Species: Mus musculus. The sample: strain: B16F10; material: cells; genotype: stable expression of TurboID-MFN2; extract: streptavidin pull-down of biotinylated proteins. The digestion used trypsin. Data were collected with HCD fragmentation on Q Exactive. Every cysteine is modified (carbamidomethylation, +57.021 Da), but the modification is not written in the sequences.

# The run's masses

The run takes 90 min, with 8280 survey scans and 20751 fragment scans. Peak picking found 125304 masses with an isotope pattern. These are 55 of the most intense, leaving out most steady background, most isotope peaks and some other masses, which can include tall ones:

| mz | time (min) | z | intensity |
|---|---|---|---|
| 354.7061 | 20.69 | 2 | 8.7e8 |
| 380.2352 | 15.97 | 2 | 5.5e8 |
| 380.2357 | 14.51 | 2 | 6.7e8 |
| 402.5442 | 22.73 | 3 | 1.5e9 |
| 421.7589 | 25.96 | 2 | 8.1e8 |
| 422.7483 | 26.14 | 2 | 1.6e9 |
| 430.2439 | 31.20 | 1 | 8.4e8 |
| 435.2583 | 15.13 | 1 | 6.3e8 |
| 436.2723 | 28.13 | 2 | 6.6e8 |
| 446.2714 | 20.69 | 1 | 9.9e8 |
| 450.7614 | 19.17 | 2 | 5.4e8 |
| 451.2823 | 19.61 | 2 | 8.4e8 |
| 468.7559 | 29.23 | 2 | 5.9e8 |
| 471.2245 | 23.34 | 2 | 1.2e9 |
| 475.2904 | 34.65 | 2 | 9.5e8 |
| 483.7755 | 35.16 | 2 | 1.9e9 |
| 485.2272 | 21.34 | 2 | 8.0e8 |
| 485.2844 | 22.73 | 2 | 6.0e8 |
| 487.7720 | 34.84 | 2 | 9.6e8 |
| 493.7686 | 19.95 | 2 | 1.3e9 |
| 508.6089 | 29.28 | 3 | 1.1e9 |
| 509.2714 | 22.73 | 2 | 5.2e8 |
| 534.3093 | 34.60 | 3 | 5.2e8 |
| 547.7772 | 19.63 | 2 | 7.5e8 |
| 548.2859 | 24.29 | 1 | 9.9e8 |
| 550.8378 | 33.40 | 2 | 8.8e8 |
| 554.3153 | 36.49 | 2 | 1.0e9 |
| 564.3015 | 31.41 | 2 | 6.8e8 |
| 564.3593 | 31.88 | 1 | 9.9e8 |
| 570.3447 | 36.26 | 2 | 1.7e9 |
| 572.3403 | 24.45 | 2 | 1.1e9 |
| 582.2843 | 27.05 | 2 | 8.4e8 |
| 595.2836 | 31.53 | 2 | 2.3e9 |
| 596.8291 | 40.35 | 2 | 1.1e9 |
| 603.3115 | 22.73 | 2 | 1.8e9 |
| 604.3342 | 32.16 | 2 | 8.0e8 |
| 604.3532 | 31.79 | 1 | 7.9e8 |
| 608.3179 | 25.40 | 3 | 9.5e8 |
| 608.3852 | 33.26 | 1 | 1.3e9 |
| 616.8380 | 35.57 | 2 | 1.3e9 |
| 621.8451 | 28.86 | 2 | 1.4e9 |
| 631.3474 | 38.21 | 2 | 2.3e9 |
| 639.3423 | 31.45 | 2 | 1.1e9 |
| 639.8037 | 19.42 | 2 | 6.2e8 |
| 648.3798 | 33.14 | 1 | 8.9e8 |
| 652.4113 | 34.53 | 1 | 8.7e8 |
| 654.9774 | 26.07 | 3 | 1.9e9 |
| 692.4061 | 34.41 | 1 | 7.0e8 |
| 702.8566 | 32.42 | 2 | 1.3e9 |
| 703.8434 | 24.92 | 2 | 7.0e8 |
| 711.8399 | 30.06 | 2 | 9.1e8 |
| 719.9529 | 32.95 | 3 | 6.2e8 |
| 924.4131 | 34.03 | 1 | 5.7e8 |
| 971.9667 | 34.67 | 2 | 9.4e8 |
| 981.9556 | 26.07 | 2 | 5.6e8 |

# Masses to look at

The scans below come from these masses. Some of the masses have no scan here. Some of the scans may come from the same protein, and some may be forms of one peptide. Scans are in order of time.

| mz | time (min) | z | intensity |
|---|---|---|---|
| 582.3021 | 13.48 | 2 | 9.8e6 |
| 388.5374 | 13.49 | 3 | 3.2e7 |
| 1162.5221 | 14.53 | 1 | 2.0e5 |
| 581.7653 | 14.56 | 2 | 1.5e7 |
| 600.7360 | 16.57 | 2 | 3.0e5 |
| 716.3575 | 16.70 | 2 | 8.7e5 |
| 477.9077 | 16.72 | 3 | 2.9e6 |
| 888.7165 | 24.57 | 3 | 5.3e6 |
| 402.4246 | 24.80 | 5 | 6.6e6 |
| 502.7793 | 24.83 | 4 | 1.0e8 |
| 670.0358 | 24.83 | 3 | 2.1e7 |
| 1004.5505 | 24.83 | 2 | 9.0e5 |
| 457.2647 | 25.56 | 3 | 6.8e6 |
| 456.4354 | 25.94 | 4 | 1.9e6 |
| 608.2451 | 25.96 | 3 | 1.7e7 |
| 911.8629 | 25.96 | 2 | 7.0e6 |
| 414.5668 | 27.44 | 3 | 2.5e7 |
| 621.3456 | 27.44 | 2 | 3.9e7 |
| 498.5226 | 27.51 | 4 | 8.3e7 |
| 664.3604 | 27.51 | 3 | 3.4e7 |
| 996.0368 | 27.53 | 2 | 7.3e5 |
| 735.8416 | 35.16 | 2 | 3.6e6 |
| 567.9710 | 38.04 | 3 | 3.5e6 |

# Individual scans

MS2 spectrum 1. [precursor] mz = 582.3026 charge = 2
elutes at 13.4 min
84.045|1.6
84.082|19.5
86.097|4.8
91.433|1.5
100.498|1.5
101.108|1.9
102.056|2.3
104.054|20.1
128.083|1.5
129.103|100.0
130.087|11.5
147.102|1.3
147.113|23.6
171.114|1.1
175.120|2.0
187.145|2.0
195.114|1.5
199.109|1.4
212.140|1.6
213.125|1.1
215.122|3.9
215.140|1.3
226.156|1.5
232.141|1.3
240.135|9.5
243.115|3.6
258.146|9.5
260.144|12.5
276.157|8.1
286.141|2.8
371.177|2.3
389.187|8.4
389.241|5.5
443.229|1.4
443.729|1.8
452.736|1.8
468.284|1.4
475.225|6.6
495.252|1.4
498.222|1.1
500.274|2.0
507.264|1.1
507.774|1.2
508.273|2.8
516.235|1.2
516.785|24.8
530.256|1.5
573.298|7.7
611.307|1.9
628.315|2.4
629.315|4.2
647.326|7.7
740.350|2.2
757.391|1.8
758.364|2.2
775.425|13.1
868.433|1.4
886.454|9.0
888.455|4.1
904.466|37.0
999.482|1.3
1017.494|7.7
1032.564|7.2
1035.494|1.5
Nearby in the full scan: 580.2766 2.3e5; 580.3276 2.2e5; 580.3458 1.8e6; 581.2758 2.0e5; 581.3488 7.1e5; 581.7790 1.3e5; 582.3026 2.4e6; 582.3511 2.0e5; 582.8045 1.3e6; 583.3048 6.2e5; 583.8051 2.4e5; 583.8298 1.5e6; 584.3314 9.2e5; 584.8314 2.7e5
Suggested sequence: MKEKEELEK
Estimated confidence: 99%
Source protein: Eukaryotic translation initiation factor 5B (Eif5b, Q05D44)
Assigned peaks: 147.113: y1, 276.157: y2, 389.241: y3, 647.326: y5, 775.425: y6, 904.466: y7, 452.736: y7 2+, 1032.564: y8, 516.785: y8 2+, 260.144: b2, 389.187: b3, 888.455: b7, 1017.494: b8, 129.103: y1-H2O, 130.087: y1-NH3, 258.146: y2-H2O, 500.274: y4-H2O, 629.315: y5-H2O, 886.454: y7-H2O, 443.729: y7-H2O 2+, 507.774: y8-H2O 2+, 508.273: y8-NH3 2+, 243.115: b2-NH3, 371.177: b3-H2O, 628.315: b5-H2O, 999.482: b8-H2O, 573.298: precursor-H2O 2+, 516.235: internal EKEE, 84.045: E-H2O immonium, 84.082: K-NH3 immonium, 86.097: L/I immonium, 101.108: K immonium, 102.056: E immonium, 104.054: M immonium

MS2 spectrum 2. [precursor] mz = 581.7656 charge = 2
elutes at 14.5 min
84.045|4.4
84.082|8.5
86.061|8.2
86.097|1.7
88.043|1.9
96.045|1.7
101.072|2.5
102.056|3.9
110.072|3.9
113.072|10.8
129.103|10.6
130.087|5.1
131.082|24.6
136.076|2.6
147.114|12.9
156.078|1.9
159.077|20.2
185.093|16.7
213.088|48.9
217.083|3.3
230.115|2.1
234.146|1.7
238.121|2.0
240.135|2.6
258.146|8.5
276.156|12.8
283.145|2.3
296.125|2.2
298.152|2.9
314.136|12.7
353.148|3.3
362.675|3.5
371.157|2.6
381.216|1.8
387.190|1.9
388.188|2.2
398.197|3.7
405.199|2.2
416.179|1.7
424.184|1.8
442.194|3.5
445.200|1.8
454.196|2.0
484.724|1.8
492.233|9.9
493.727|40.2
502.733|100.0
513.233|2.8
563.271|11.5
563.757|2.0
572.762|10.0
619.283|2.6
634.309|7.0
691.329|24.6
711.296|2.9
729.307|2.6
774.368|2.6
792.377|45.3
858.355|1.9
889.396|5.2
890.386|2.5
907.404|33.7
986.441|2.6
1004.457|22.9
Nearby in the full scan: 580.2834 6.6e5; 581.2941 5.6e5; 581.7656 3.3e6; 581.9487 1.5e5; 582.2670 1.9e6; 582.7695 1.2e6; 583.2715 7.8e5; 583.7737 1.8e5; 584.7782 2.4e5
Suggested sequence: GTPDTGAASEEK
Estimated confidence: 99%
Source protein: Eukaryotic translation initiation factor 5B (Eif5b, Q05D44)
Assigned peaks: 147.114: y1, 276.156: y2, 405.199: y3, 492.233: y4, 563.271: y5, 634.309: y6, 691.329: y7, 792.377: y8, 907.404: y9, 1004.457: y10, 502.733: y10 2+, 159.077: b2, 371.157: b4, 129.103: y1-H2O, 130.087: y1-NH3, 258.146: y2-H2O, 387.190: y3-H2O, 774.368: y8-H2O, 889.396: y9-H2O, 890.386: y9-NH3, 445.200: y9-H2O 2+, 986.441: y10-H2O, 493.727: y10-H2O 2+, 238.121: b3-H2O, 353.148: b4-H2O, 131.082: a2, 572.762: precursor-H2O 2+, 185.093: internal PD-CO, 213.088: internal PD, 217.083: internal DT, 230.115: internal TGA, 296.125: internal TPD-H2O, 314.136: internal TPD, 442.194: internal PDTGA, 513.233: internal PDTGAA, 84.045: E-H2O immonium, 84.082: K-NH3 immonium, 102.056: E immonium

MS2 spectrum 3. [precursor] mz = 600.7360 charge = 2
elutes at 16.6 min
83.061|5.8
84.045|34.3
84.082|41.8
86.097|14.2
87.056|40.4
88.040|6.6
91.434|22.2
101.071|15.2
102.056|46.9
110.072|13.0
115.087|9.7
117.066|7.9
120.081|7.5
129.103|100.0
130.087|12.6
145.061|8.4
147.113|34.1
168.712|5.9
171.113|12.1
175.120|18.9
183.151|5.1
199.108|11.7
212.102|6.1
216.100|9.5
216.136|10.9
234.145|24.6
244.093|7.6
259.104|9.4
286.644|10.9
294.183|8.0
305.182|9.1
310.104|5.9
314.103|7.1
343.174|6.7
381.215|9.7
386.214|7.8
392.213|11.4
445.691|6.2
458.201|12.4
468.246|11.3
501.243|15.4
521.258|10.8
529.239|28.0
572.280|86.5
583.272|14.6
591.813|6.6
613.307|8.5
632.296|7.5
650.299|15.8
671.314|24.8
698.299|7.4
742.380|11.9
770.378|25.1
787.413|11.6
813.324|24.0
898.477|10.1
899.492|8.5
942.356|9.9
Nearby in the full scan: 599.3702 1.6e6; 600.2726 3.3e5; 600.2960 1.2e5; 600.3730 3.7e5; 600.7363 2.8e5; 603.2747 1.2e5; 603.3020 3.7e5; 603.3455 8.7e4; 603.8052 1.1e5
Suggested sequence: SGNEDDDSSFK
Estimated confidence: 99%
Source protein: Eukaryotic translation initiation factor 5B (Eif5b, Q05D44)
Assigned peaks: 147.113: y1, 294.183: y2, 381.215: y3, 468.246: y4, 583.272: y5, 698.299: y6, 813.324: y7, 145.061: b2, 259.104: b3, 129.103: y1-H2O, 130.087: y1-NH3, 117.066: a2, 84.045: E-H2O immonium, 84.082: K-NH3 immonium, 87.056: N immonium, 88.040: D immonium, 102.056: E immonium, 120.081: F immonium

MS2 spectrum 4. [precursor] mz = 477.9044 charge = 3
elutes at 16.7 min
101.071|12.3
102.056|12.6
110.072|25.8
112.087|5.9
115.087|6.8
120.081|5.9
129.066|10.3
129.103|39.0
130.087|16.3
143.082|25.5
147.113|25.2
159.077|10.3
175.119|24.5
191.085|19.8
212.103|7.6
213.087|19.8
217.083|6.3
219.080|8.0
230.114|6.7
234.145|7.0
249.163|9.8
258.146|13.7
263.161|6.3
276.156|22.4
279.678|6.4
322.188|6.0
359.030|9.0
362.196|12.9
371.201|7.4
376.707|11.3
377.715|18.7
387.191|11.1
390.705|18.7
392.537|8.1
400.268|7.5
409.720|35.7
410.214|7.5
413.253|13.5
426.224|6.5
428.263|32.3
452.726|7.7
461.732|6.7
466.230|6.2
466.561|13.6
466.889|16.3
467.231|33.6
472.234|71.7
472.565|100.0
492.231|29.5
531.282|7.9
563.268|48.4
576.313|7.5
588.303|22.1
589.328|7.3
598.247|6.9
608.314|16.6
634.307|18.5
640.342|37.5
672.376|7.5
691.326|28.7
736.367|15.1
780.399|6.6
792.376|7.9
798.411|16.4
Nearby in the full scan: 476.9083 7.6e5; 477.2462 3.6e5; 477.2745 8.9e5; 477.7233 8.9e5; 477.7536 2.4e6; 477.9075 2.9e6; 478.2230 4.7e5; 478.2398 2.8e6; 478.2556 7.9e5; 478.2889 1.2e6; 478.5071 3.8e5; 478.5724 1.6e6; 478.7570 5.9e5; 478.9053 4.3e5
Relative to scan 2, the neutral mass is about 269.17 Da heavier. The peaks in common include scan 2's y1, y2, y4, y5, y6, y7 and y8. Moved by the same mass: scan 2's b2 to 428.263 (b4 here), b4 to 640.342 (b6 here).
Suggested sequence: LRGTPDTGAASEEK
Estimated confidence: 90%
Source protein: Eukaryotic translation initiation factor 5B (Eif5b, Q05D44)
Assigned peaks: 147.113: y1, 276.156: y2, 492.231: y4, 563.268: y5, 634.307: y6, 691.326: y7, 792.376: y8, 428.263: b4, 263.161: b5 2+, 640.342: b6, 371.201: b7 2+, 798.411: b8, 129.103: y1-H2O, 130.087: y1-NH3, 258.146: y2-H2O, 387.191: y3-H2O, 362.196: b7-H2O 2+, 780.399: b8-H2O, 390.705: b8-H2O 2+, 426.224: b9-H2O 2+, 400.268: a4, 472.234: precursor-NH3 3+, 101.071: internal GA-CO, 115.087: internal AA-CO, 129.066: internal GA, 143.082: internal AA, 159.077: internal GT, 212.103: internal TGA-H2O, 213.087: internal PD, 217.083: internal DT, 230.114: internal TGA, 102.056: E immonium, 112.087: R-NH3 immonium, 472.565: precursor-NH3 3+ M+1

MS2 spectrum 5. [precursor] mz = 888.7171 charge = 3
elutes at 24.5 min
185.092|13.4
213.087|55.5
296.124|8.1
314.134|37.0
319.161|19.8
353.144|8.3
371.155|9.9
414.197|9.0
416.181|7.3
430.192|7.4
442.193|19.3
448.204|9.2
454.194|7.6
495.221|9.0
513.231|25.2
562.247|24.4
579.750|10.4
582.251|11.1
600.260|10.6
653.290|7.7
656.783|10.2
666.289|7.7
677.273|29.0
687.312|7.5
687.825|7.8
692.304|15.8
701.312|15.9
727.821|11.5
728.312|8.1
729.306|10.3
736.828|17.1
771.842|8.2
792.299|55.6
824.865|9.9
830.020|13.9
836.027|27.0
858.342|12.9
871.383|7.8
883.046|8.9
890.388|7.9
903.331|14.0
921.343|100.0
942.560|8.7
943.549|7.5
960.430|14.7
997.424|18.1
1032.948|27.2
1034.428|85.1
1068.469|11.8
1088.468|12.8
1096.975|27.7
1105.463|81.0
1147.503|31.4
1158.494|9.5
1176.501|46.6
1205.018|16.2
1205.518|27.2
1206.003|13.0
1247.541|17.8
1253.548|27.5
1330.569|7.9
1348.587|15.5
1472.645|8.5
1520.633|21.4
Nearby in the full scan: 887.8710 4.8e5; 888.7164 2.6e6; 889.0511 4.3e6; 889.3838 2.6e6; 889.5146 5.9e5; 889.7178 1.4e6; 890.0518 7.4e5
Suggested sequence: GTPDTGAASEEKGDTAAALEDDNEGDK
Estimated confidence: 99%
Source protein: Eukaryotic translation initiation factor 5B (Eif5b, Q05D44)
Assigned peaks: 319.161: y3, 448.204: y4, 562.247: y5, 677.273: y6, 792.299: y7, 921.343: y8, 1034.428: y9, 1105.463: y10, 1176.501: y11, 1247.541: y12, 1348.587: y13, 1520.633: y15, 824.865: y16 2+, 997.424: y19 2+, 1032.948: y20 2+, 1068.469: y21 2+, 1096.975: y22 2+, 1147.503: y23 2+, 1205.018: y24 2+, 1253.548: y25 2+, 836.027: y25 3+, 371.155: b4, 600.260: b7, 430.192: y4-H2O, 903.331: y8-H2O, 1158.494: y11-H2O, 579.750: y11-H2O 2+, 1330.569: y13-H2O, 666.289: y13-NH3 2+, 1088.468: y22-NH3 2+, 353.144: b4-H2O, 454.194: b5-H2O, 582.251: b7-H2O, 653.290: b8-H2O, 883.046: precursor-NH3 3+, 185.092: internal PD-CO, 213.087: internal PD, 296.124: internal TPD-H2O, 314.134: internal TPD, 442.193: internal PDTGA, 513.231: internal PDTGAA, 1205.518: y24 2+ M+1

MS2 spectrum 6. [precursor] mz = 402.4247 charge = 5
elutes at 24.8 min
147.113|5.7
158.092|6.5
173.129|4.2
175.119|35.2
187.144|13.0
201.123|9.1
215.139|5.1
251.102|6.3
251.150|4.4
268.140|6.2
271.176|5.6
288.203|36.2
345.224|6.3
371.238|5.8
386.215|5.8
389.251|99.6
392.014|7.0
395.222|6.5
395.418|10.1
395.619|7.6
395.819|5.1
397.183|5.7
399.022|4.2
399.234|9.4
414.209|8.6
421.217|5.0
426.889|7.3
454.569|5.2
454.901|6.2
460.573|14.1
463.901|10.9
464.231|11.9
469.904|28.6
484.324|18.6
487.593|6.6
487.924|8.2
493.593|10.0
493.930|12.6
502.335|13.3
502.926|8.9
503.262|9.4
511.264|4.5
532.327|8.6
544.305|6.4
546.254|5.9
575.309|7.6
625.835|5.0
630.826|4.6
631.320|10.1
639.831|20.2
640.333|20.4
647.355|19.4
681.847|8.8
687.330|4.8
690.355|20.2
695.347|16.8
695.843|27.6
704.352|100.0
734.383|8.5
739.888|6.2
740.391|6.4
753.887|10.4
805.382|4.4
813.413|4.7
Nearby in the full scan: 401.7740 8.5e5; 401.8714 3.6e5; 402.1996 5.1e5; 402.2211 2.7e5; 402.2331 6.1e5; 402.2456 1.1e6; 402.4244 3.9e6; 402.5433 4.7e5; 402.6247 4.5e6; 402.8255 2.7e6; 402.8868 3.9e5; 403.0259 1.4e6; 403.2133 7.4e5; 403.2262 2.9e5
Suggested sequence: QREPQKRPEEEVLTLR
Estimated confidence: 99%
Source protein: Eukaryotic translation initiation factor 5B (Eif5b, Q05D44)
Assigned peaks: 175.119: y1, 288.203: y2, 389.251: y3, 502.335: y4, 414.209: b3, 511.264: b4, 575.309: b9 2+, 639.831: b10 2+, 426.889: b10 3+, 704.352: b11 2+, 469.904: b11 3+, 753.887: b12 2+, 502.926: b12 3+, 158.092: y1-NH3, 271.176: y2-NH3, 371.238: y3-H2O, 484.324: y4-H2O, 268.140: b2-NH3, 397.183: b3-NH3, 630.826: b10-H2O 2+, 631.320: b10-NH3 2+, 695.347: b11-H2O 2+, 695.843: b11-NH3 2+, 386.215: a3, 399.022: precursor-NH3 5+, 187.144: internal LT-CO, 215.139: internal LT, 503.262: b12 3+ M+1, 640.333: b10 2+ M+1

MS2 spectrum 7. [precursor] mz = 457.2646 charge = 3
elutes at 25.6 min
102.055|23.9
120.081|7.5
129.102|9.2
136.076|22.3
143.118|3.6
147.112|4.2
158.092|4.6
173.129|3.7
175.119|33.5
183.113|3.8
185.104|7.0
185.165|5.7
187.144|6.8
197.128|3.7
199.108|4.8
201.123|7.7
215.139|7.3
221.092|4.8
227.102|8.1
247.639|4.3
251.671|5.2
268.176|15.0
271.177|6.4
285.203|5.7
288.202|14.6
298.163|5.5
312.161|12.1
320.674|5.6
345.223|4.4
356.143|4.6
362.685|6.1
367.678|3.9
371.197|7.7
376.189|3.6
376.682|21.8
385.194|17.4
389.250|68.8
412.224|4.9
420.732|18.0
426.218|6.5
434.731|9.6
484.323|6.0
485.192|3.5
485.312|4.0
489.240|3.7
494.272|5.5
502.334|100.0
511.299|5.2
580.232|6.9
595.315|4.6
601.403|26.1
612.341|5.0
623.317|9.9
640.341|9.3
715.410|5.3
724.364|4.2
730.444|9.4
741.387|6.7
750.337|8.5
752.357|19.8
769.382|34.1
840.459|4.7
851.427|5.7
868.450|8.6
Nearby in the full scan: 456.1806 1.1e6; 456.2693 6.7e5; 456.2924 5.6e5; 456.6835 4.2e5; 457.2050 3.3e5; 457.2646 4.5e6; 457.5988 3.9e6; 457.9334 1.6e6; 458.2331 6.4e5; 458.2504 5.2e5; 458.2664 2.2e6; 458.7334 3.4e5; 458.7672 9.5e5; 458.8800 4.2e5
Against scan 6, the neutral mass is about 638.32 Da lighter. Shared peaks include scan 6's y1, y2, y3 and y4. Moved by the same mass, divided by the ion's charge: that scan's b10 2+ to 320.674 (b5 2+ here), b11 2+ to 385.194 (b6 2+ here), b12 2+ to 434.731 (b7 2+ here).
Suggested sequence: KRPEEEVLTLR
Estimated confidence: 99%
Source protein: Eukaryotic translation initiation factor 5B (Eif5b, Q05D44)
Assigned peaks: 175.119: y1, 288.202: y2, 389.250: y3, 502.334: y4, 251.671: y4 2+, 601.403: y5, 730.444: y6, 285.203: b2, 511.299: b4, 640.341: b5, 320.674: b5 2+, 769.382: b6, 385.194: b6 2+, 868.450: b7, 434.731: b7 2+, 158.092: y1-NH3, 271.177: y2-NH3, 484.323: y4-H2O, 485.312: y4-NH3, 612.341: y10-H2O 2+, 268.176: b2-NH3, 494.272: b4-NH3, 247.639: b4-NH3 2+, 623.317: b5-NH3, 312.161: b5-NH3 2+, 752.357: b6-NH3, 376.189: b6-H2O 2+, 376.682: b6-NH3 2+, 851.427: b7-NH3, 426.218: b7-NH3 2+, 741.387: a6, 840.459: a7, 187.144: internal LT-CO, 197.128: internal LT-H2O, 199.108: internal PE-CO, 215.139: internal LT, 227.102: internal PE, 356.143: internal PEE, 102.055: E immonium

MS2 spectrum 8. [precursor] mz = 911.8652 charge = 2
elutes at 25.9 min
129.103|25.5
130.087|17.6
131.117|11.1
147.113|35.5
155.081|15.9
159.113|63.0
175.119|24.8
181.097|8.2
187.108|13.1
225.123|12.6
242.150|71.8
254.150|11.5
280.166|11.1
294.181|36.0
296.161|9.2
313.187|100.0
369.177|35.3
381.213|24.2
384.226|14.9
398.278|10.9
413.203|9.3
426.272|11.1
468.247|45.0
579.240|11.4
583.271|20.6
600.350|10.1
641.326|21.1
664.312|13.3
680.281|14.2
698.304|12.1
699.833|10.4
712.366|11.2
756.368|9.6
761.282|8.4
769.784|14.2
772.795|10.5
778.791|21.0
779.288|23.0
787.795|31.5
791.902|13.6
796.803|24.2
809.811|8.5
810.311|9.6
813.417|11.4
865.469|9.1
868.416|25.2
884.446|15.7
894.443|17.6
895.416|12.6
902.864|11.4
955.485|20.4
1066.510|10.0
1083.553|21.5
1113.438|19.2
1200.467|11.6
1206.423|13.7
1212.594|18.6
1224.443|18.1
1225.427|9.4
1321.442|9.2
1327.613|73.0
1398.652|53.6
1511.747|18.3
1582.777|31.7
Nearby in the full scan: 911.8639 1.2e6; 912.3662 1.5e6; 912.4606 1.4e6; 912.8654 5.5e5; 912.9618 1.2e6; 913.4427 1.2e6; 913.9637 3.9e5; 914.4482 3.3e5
Against scan 3, the neutral mass is about 622.26 Da heavier. Recurring here: that scan's y1, y2, y3, y4, y5 and y6.
Suggested sequence: SVPTVDSGNEDDDSSFK, carrying an aluminium ion in place of three protons (+23.958 Da) at an undetermined site
Estimated confidence: 90%
Source protein: Eukaryotic translation initiation factor 5B (Eif5b, Q05D44)
Assigned peaks: 147.113: y1, 294.181: y2, 381.213: y3, 468.247: y4, 583.271: y5, 698.304: y6, 1113.438: y10, 1200.467: y11, 187.108: b2, 129.103: y1-H2O, 130.087: y1-NH3, 1321.442: y12-H2O, 761.282: y14-H2O 2+, 809.811: y15-H2O 2+, 159.113: a2, 902.864: precursor-H2O 2+, 810.311: y15-H2O 2+ M+1

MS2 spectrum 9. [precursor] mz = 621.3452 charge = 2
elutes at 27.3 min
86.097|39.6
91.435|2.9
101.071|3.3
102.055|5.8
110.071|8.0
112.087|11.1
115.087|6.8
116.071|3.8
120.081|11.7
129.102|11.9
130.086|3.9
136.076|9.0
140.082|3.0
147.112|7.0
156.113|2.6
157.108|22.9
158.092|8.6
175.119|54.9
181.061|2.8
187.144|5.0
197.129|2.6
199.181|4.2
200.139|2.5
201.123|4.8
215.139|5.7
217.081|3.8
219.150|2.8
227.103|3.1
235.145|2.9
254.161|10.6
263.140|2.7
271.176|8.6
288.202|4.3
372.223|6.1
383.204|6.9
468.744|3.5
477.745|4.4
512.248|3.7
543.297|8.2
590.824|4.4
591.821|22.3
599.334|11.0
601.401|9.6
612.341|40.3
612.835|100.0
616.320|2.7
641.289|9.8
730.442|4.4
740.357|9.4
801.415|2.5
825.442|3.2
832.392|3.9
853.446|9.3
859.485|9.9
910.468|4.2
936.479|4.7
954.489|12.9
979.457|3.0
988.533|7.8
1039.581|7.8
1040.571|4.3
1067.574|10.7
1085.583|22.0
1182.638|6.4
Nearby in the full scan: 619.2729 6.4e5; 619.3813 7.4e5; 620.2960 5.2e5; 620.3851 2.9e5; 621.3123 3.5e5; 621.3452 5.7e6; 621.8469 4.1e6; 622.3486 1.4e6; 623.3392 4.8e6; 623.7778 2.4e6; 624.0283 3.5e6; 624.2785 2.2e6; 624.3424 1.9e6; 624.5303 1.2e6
Relative to scan 7, the neutral mass is about 128.10 Da lighter. Recurring here: scan 7's y1, y2, y5 and y6. Moved by the same mass: scan 7's b4 to 383.204 (b3 here), b5 to 512.248 (b4 here), b6 to 641.289 (b5 here), b7 to 740.357 (b6 here).
Suggested sequence: RPEEEVLTLR
Estimated confidence: 99%
Source protein: Eukaryotic translation initiation factor 5B (Eif5b, Q05D44)
Assigned peaks: 175.119: y1, 288.202: y2, 601.401: y5, 730.442: y6, 859.485: y7, 988.533: y8, 1085.583: y9, 543.297: y9 2+, 254.161: b2, 383.204: b3, 512.248: b4, 641.289: b5, 740.357: b6, 853.446: b7, 954.489: b8, 477.745: b8 2+, 1067.574: b9, 157.108: y1-H2O, 158.092: y1-NH3, 271.176: y2-NH3, 372.223: y3-NH3, 936.479: b8-H2O, 468.744: b8-H2O 2+, 825.442: a7, 1039.581: a9, 612.341: precursor-H2O 2+, 612.835: precursor-NH3 2+, 187.144: internal LT-CO, 197.129: internal LT-H2O, 215.139: internal LT, 227.103: internal PE, 86.097: L/I immonium, 102.055: E immonium, 112.087: R-NH3 immonium

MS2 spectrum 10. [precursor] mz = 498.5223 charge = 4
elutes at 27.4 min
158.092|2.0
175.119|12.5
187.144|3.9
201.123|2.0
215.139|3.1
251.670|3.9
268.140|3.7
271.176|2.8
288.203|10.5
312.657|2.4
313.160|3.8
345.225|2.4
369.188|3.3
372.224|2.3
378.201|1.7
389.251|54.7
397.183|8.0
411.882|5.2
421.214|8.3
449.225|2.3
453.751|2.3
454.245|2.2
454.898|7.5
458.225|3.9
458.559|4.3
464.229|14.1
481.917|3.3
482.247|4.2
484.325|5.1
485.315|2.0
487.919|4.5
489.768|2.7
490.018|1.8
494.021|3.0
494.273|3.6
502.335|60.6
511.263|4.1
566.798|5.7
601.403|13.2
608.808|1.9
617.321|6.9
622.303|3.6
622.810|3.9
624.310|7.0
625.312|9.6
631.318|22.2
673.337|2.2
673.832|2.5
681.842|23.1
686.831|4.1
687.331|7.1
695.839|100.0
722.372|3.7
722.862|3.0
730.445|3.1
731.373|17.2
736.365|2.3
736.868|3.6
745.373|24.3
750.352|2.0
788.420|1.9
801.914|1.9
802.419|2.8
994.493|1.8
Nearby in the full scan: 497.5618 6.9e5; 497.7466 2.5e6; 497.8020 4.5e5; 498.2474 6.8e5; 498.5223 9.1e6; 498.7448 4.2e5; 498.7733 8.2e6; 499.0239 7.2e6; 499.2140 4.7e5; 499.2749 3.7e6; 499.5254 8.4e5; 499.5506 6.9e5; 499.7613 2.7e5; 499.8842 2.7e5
Compared with scan 6, the neutral mass is about 17.03 Da lighter. Shared peaks include that scan's y1, y2, y3 and y4. Moved by the same mass, divided by the ion's charge: scan 6's b3 to 397.183, b9 2+ to 566.798, b10 2+ to 631.318, b10 3+ to 421.214, b11 2+ to 695.839.
Suggested sequence: [Gln->pyro-Glu]-QREPQKRPEEEVLTLR
Estimated confidence: 99%
Source protein: Eukaryotic translation initiation factor 5B (Eif5b, Q05D44)
Assigned peaks: 175.119: y1, 288.203: y2, 389.251: y3, 502.335: y4, 251.670: y4 2+, 601.403: y5, 730.445: y6, 268.140: b2, 397.183: b3, 453.751: b7 2+, 566.798: b9 2+, 378.201: b9 3+, 631.318: b10 2+, 421.214: b10 3+, 695.839: b11 2+, 464.229: b11 3+, 745.373: b12 2+, 801.914: b13 2+, 158.092: y1-NH3, 271.176: y2-NH3, 372.224: y3-NH3, 484.325: y4-H2O, 622.810: b10-NH3 2+, 686.831: b11-H2O 2+, 687.331: b11-NH3 2+, 736.365: b12-H2O 2+, 369.188: a3, 494.021: precursor-H2O 4+, 187.144: internal LT-CO, 215.139: internal LT, 511.263: internal REPQ, 494.273: precursor-H2O 4+ M+1, 736.868: b12-H2O 2+ M+1, 802.419: b13 2+ M+1

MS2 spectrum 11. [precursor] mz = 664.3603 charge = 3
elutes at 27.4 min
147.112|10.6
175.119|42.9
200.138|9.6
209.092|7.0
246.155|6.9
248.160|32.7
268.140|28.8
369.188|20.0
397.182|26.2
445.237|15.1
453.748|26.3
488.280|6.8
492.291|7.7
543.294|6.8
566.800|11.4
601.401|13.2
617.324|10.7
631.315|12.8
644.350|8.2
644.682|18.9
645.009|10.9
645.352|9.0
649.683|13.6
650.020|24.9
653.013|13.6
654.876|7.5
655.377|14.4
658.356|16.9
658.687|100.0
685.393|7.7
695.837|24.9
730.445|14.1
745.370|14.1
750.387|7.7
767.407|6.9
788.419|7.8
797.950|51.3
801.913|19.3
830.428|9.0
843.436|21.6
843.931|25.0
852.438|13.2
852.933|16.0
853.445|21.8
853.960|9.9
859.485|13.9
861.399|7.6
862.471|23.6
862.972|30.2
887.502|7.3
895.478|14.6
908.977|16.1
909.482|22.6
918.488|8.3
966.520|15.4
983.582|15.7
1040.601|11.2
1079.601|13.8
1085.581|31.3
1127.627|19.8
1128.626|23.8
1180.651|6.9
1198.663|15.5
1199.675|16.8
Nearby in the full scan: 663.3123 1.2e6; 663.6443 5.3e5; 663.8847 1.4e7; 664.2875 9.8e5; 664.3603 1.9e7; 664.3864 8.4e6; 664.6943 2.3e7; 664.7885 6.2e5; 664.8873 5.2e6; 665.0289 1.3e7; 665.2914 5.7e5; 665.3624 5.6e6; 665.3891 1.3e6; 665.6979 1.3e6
The same neutral mass as scan 10, at another charge and at about the same time. Recurring here: that scan's b9 2+, b10 2+, b11 2+, b12 2+, b13 2+, y1, y5 and y6.
Suggested sequence: [Gln->pyro-Glu]-QREPQKRPEEEVLTLR
Estimated confidence: 99%
Source protein: Eukaryotic translation initiation factor 5B (Eif5b, Q05D44)
Assigned peaks: 175.119: y1, 601.401: y5, 730.445: y6, 859.485: y7, 1085.581: y9, 543.294: y9 2+, 685.393: y11 2+, 797.950: y13 2+, 862.471: y14 2+, 268.140: b2, 397.182: b3, 750.387: b6, 453.748: b7 2+, 566.800: b9 2+, 631.315: b10 2+, 695.837: b11 2+, 745.370: b12 2+, 801.913: b13 2+, 852.438: b14 2+, 908.977: b15 2+, 853.960: y14-NH3 2+, 445.237: b7-NH3 2+, 843.436: b14-H2O 2+, 843.931: b14-NH3 2+, 369.188: a3, 658.356: precursor-H2O 3+, 658.687: precursor-NH3 3+, 852.933: b14 2+ M+1, 862.972: y14 2+ M+1, 909.482: b15 2+ M+1

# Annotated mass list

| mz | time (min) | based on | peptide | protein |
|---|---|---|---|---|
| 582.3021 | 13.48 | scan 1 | MKEKEELEK | Eif5b |
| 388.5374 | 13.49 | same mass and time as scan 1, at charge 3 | MKEKEELEK | Eif5b |
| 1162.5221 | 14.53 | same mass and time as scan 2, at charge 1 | GTPDTGAASEEK | Eif5b |
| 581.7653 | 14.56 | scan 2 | GTPDTGAASEEK | Eif5b |
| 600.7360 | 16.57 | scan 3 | SGNEDDDSSFK | Eif5b |
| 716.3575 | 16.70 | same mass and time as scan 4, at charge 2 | LRGTPDTGAASEEK | Eif5b |
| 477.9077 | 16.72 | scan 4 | LRGTPDTGAASEEK | Eif5b |
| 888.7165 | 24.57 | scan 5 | GTPDTGAASEEKGDTAAALEDDNEGDK | Eif5b |
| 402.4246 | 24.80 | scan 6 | QREPQKRPEEEVLTLR | Eif5b |
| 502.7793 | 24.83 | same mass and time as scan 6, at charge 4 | QREPQKRPEEEVLTLR | Eif5b |
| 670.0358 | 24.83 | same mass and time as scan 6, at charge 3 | QREPQKRPEEEVLTLR | Eif5b |
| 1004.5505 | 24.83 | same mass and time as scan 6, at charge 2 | QREPQKRPEEEVLTLR | Eif5b |
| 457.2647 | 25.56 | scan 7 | KRPEEEVLTLR | Eif5b |
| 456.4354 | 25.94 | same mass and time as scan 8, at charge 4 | SVPTVDSGNEDDDSSFK + an aluminium ion in place of three protons (+23.958 Da) (site open) | Eif5b |
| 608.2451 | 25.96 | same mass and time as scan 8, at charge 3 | SVPTVDSGNEDDDSSFK with an aluminium ion in place of three protons (+23.958 Da); the site is not settled | Eif5b |
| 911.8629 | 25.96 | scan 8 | SVPTVDSGNEDDDSSFK with an aluminium ion in place of three protons (+23.958 Da); the site is not settled | Eif5b |
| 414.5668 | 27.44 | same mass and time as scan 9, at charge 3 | RPEEEVLTLR | Eif5b |
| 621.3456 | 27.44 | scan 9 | RPEEEVLTLR | Eif5b |
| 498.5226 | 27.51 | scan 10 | [Gln->pyro-Glu]-QREPQKRPEEEVLTLR | Eif5b |
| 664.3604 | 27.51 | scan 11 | [Gln->pyro-Glu]-QREPQKRPEEEVLTLR | Eif5b |
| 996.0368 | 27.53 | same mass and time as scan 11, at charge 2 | [Gln->pyro-Glu]-QREPQKRPEEEVLTLR | Eif5b |
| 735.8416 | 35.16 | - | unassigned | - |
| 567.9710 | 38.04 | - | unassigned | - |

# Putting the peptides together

- Scans 1, 2, 3, 4, 5, 6, 7, 8, 9, 10 and 11: 9 peptides of Eukaryotic translation initiation factor 5B (Eif5b, Q05D44). These scans cover residues 209-225, 254-262 and 270-312 of its 1216 residues.